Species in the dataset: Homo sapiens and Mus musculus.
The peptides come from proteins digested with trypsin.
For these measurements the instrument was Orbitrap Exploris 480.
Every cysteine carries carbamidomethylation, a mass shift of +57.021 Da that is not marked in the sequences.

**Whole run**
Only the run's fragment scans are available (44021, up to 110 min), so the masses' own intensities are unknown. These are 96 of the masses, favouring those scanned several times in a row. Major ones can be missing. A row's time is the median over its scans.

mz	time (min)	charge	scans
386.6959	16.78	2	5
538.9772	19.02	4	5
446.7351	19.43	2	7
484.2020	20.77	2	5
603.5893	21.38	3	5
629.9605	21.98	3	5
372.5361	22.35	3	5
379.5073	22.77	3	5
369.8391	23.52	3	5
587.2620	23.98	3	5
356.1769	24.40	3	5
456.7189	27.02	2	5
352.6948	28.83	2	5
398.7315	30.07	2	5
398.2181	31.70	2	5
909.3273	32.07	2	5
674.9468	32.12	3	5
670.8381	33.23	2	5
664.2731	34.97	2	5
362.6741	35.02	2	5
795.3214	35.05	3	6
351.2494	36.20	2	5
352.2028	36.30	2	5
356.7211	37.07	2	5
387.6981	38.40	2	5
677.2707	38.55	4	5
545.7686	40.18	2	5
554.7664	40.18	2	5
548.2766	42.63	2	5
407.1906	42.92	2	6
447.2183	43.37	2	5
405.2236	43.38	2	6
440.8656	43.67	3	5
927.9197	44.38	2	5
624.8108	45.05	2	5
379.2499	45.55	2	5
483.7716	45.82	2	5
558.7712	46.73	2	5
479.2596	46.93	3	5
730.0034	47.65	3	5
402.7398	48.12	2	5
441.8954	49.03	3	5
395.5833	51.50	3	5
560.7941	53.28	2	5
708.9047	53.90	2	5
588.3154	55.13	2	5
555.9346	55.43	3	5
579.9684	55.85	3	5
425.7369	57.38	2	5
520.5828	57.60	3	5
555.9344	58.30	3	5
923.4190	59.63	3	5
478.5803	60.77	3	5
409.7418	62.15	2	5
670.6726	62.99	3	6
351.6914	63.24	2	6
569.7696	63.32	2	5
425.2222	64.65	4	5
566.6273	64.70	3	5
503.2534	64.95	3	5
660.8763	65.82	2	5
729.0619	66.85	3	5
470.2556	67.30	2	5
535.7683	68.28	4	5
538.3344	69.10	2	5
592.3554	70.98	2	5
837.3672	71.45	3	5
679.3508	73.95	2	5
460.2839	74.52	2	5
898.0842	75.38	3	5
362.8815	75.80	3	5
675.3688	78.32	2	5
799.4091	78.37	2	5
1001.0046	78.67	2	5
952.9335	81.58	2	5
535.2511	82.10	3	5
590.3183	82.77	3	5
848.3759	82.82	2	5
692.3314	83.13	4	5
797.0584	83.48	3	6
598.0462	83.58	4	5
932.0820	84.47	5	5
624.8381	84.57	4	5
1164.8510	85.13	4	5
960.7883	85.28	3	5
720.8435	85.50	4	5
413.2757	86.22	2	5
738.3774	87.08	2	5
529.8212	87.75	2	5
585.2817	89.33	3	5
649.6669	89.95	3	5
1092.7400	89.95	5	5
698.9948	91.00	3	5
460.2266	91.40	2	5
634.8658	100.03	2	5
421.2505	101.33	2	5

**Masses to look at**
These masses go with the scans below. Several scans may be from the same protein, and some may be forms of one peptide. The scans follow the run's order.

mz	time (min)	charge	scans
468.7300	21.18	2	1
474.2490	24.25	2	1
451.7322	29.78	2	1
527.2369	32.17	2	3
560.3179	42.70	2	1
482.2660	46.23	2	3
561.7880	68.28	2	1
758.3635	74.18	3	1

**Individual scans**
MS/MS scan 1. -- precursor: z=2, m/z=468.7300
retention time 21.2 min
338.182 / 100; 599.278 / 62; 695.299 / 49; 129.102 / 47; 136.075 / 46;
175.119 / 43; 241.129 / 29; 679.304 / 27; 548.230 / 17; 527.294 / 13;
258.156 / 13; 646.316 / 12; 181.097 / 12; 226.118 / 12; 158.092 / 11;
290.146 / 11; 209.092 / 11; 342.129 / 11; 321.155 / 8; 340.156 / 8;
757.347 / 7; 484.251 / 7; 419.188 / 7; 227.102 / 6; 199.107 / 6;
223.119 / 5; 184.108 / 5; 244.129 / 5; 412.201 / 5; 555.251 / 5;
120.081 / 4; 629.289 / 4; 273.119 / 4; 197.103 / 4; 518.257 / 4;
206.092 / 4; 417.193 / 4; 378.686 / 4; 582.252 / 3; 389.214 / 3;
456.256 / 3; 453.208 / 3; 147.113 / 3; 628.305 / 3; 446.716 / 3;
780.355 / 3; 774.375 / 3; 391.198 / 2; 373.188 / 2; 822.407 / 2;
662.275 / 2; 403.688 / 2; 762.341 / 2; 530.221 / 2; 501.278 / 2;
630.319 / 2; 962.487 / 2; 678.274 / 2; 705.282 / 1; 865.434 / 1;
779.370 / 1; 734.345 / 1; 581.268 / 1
Suggested sequence: TRPEDYR
Probability: 99%
Peak identities: 136.08: Imm-Y; 158.09: y1-NH3; 175.12: y1; 199.11: internal-PE-CO; 209.09: internal-PE-H2O; 227.10: internal-PE; 241.13: b2-NH3; 258.16: b2; 321.16: y2-NH3; 338.18: y2; 340.16: y5^2; 342.13: internal-PED; 453.21: y3; 456.26: a4; 484.25: b4; 581.27: b5-H2O; 582.25: y4; 599.28: b5; 662.28: y5-NH3; 679.30: y5; 734.35: a6; 762.34: b6
Probable co-eluting peptide: DKFEEDR [z=2] - 244.13: b2; 290.15: y2; 391.20: b3; 419.19: y3; 548.23: y4; 695.30: y5

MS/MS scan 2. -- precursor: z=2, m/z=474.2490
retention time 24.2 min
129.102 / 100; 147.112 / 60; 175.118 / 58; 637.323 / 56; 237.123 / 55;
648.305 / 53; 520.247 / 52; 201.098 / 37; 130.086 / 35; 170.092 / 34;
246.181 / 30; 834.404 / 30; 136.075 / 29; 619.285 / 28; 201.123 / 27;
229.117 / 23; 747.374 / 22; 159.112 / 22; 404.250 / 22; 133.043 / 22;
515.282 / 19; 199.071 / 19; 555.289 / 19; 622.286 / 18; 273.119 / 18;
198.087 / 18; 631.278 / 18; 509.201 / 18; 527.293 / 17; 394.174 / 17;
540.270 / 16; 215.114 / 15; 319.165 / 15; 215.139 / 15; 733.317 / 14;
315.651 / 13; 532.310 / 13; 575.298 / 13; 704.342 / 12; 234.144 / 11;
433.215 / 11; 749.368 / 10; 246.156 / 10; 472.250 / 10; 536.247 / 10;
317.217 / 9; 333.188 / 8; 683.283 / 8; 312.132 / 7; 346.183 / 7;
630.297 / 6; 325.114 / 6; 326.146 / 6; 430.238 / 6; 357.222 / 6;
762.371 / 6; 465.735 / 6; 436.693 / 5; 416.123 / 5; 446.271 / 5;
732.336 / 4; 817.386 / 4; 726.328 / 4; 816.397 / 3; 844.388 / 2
Suggested sequence: LSVQSSGNR
Probability: 99%
Peak identities: 175.12: y1; 201.12: b2; 315.65: y6-H2O^2; 346.18: y3; 433.22: y4; 465.74: precursor-NH3^2; 515.28: b5; 520.25: y5; 630.30: y6-H2O; 631.28: y6-NH3; 648.31: y6; 747.37: y7; 816.40: y8-H2O; 817.39: y8-NH3; 834.40: y8

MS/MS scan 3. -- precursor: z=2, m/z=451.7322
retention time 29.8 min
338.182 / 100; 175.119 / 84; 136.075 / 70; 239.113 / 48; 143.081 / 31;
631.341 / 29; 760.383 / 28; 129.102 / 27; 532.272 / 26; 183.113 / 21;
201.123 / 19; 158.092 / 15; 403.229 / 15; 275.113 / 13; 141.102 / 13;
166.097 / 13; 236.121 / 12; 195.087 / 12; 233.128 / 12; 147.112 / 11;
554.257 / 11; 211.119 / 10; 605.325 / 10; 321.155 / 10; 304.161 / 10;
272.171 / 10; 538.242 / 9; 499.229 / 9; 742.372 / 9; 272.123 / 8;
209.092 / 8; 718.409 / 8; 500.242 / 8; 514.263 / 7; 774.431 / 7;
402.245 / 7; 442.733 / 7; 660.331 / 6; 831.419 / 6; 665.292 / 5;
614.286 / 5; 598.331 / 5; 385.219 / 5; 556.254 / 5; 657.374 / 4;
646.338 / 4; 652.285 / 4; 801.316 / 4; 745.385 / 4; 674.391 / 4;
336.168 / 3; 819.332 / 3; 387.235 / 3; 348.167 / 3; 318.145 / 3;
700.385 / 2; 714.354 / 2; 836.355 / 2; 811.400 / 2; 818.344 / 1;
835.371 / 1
Suggested sequence: AAEVEVER
Probability: 99%
Peak identities: 143.08: b2; 158.09: y1-NH3; 175.12: y1; 272.12: b3; 304.16: y2; 385.22: y3-H2O; 403.23: y3; 514.26: y4-H2O; 532.27: y4; 631.34: y5; 742.37: y6-H2O; 760.38: y6; 831.42: y7
Probable co-eluting peptide: RLDDNIR [z=2] - 402.25: y3; 500.24: b4; 614.29: b5; 745.39: y6

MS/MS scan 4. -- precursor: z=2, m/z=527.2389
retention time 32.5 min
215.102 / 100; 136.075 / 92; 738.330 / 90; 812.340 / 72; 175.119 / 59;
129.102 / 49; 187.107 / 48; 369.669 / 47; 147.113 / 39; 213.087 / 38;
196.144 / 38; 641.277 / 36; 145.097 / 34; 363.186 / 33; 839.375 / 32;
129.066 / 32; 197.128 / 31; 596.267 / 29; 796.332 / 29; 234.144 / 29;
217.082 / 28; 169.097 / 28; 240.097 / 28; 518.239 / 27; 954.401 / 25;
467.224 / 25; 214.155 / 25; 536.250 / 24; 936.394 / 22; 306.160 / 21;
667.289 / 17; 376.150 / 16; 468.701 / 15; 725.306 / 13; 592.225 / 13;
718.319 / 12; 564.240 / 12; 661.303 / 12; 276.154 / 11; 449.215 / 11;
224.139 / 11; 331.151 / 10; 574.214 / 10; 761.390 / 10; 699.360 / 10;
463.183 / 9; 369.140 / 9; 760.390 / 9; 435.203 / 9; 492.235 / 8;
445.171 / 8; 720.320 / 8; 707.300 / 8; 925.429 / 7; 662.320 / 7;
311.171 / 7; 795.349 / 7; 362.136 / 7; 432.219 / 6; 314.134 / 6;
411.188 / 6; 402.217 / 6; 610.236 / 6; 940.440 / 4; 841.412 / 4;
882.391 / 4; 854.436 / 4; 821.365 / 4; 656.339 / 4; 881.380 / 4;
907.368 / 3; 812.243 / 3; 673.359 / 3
Suggested sequence: VDTPDYSEK
Probability: 99%
Peak identities: 129.10: y1-H2O; 136.08: Imm-Y; 147.11: y1; 187.11: a2; 213.09: internal-PD; 215.10: b2; 217.08: internal-DT; 276.15: y2; 314.13: internal-DTP; 363.19: y3; 369.67: y6^2; 376.15: internal-PDY; 411.19: y7-H2O^2; 463.18: internal-PDYS; 468.70: y8-H2O^2; 518.24: precursor-H2O^2; 592.23: internal-PDYSE; 641.28: y5; 720.32: y6-H2O; 738.33: y6; 821.37: y7-H2O; 839.38: y7; 907.37: b8; 936.39: y8-H2O; 954.40: y8

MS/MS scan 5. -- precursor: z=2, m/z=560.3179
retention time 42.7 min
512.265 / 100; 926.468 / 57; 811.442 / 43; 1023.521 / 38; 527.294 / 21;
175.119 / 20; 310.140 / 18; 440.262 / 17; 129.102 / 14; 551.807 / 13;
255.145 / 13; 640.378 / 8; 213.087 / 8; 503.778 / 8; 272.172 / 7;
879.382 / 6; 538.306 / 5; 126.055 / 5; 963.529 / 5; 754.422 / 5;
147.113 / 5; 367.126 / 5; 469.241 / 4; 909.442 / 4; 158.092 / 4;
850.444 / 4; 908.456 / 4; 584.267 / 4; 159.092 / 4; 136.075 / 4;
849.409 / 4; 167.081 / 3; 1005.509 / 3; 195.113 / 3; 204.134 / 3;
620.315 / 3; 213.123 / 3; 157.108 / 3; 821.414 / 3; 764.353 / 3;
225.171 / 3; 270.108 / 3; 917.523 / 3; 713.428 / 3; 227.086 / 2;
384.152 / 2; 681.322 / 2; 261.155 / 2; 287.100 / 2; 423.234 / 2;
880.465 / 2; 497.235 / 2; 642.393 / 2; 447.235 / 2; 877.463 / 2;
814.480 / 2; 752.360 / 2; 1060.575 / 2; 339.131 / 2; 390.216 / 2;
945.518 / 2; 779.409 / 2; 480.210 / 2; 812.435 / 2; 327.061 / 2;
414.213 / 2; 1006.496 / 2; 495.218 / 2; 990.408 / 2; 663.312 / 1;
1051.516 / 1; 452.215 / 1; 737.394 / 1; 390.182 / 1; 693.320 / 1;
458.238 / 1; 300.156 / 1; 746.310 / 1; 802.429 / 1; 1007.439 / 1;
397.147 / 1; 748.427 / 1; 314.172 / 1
Suggested sequence: RLATTVATMR
Probability: 90%
Peak identities: 157.11: y1-H2O; 158.09: y1-NH3; 175.12: y1; 390.18: y3-NH3; 551.81: precursor-NH3^2; 642.39: b6; 713.43: b7; 779.41: y7; 814.48: b8; 850.44: y8; 917.52: a9; 945.52: b9; 963.53: y9

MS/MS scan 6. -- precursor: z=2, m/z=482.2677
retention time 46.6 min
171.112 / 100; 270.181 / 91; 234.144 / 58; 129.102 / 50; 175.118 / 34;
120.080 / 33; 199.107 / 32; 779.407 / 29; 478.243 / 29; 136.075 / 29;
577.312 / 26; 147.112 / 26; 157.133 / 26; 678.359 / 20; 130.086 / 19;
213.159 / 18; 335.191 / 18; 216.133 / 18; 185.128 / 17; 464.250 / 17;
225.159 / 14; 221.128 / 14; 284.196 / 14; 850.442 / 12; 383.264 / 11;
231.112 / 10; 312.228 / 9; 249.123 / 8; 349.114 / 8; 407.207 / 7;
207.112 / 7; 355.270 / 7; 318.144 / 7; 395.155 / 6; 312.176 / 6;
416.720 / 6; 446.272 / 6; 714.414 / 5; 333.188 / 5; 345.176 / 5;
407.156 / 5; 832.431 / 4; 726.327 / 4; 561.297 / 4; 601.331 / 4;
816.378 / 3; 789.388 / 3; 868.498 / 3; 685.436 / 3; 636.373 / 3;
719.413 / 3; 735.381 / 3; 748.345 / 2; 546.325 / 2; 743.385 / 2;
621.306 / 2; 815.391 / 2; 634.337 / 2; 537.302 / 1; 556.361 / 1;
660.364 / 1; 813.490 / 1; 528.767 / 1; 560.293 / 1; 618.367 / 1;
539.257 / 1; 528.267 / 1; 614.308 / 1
Relative to scan 5, this peptide measures about 156.10 Da lighter. The peaks in common include that scan's y1, y7 and y8.
Suggested sequence: LATTVATMR
Probability: 99%
Peak identities: 157.13: a2; 175.12: y1; 185.13: b2; 231.11: y4-NH3^2; 407.21: y3; 416.72: y8-H2O^2; 478.24: y4; 577.31: y5; 678.36: y6; 779.41: y7; 832.43: y8-H2O; 850.44: y8

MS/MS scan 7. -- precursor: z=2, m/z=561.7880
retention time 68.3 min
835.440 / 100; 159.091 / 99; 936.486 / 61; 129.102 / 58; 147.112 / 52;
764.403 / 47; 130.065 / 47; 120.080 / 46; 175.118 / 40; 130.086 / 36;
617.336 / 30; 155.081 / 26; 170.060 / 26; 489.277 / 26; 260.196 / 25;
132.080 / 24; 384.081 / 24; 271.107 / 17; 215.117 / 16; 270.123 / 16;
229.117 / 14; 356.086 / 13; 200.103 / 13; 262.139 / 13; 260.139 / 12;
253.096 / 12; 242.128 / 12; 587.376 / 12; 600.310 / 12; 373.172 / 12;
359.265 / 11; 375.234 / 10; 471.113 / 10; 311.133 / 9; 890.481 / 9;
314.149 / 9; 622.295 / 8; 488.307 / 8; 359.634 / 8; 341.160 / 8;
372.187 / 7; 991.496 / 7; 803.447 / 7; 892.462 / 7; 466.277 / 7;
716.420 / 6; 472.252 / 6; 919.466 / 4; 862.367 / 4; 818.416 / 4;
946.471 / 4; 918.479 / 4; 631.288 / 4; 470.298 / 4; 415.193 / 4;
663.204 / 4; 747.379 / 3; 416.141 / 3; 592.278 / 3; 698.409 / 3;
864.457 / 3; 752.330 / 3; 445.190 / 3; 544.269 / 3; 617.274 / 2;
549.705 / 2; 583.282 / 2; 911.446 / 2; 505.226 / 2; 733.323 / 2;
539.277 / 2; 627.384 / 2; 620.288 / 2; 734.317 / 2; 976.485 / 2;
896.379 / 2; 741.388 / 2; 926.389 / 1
Suggested sequence: WTAFQNSIR
Probability: 99%
Peak identities: 120.08: Imm-F; 159.09: Imm-W; 175.12: y1; 260.14: a2; 270.12: b2-H2O; 341.16: b3-H2O; 375.23: y3; 472.25: y4-NH3; 489.28: y4; 600.31: y5-NH3; 617.27: b5-NH3; 617.34: y5; 747.38: y6-NH3; 764.40: y6; 818.42: y7-NH3; 835.44: y7; 918.48: y8-H2O; 919.47: y8-NH3; 936.49: y8

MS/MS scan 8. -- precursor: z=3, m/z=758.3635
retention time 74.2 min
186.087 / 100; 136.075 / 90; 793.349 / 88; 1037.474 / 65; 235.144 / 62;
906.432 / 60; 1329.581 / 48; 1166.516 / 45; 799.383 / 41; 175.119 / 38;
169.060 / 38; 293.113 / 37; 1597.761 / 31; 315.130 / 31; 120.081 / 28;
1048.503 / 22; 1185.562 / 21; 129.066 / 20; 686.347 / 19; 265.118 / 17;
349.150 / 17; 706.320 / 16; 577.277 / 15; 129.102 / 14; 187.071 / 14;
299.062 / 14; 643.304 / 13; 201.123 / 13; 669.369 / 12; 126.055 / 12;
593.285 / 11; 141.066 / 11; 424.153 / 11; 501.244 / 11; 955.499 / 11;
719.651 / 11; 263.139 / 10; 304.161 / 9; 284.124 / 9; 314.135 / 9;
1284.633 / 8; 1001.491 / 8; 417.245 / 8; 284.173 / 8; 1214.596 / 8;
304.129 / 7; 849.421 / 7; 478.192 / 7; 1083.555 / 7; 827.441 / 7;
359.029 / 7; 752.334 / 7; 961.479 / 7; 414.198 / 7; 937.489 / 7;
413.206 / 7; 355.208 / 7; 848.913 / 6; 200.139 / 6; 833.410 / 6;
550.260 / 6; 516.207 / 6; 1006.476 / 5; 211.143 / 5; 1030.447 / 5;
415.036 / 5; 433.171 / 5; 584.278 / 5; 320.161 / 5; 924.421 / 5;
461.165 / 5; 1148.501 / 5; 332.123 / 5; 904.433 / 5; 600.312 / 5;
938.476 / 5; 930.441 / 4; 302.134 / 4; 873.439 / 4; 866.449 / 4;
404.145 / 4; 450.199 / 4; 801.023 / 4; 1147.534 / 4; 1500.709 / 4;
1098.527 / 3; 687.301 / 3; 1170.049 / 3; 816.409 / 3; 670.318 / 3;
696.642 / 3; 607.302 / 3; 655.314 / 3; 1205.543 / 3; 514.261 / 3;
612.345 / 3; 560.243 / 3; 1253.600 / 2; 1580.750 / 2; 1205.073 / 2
Suggested sequence: YVGEQVPSEVHSQTWELER
Probability: 99%
Peak identities: 136.08: Imm-Y; 175.12: y1; 235.14: a2; 263.14: b2; 304.16: y2; 314.14: internal-PSE; 315.13: internal-GEQ; 320.16: b3; 414.20: internal-VGEQ; 417.25: y3; 550.26: internal-PSEVH; 584.28: y9-H2O^2; 593.29: y9^2; 799.38: y13^2; 833.41: y6; 848.91: y14^2; 849.42: y14^2 M+1; 904.43: y15-NH3^2; 961.48: y7; 1048.50: y8; 1185.56: y9; 1284.63: y10; 1500.71: y12; 1597.76: y13
Probable co-eluting peptide: GQYEMLSECLER [z=2] - 186.09: b2; 349.15: b3; 478.19: b4; 577.28: y4; 706.32: y5; 793.35: y6; 906.43: y7; 1037.47: y8; 1166.52: y9; 1329.58: y10

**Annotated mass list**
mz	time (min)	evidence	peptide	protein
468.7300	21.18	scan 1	TRPEDYR	COG7
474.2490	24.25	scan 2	LSVQSSGNR	EXOC1
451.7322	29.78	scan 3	AAEVEVER	CCHCR1
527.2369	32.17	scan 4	VDTPDYSEK	COG7
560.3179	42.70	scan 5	RLATTVATMR	COG7
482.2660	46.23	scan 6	LATTVATMR	COG7
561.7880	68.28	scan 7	WTAFQNSIR	COG7
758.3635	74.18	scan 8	YVGEQVPSEVHSQTWELER	CCHCR1

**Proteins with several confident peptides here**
- Scans 1, 4, 5, 6 and 7: 5 peptides of Conserved oligomeric Golgi complex subunit 7 (COG7, P83436). These scans cover residues 165-173, 462-470, 742-748 and 757-766 of its 770 residues.
- Scans 3 and 8: 2 peptides of Coiled-coil alpha-helical rod protein 1 (CCHCR1, Q8TD31). These scans cover residues 252-270 and 391-398 of its 782 residues.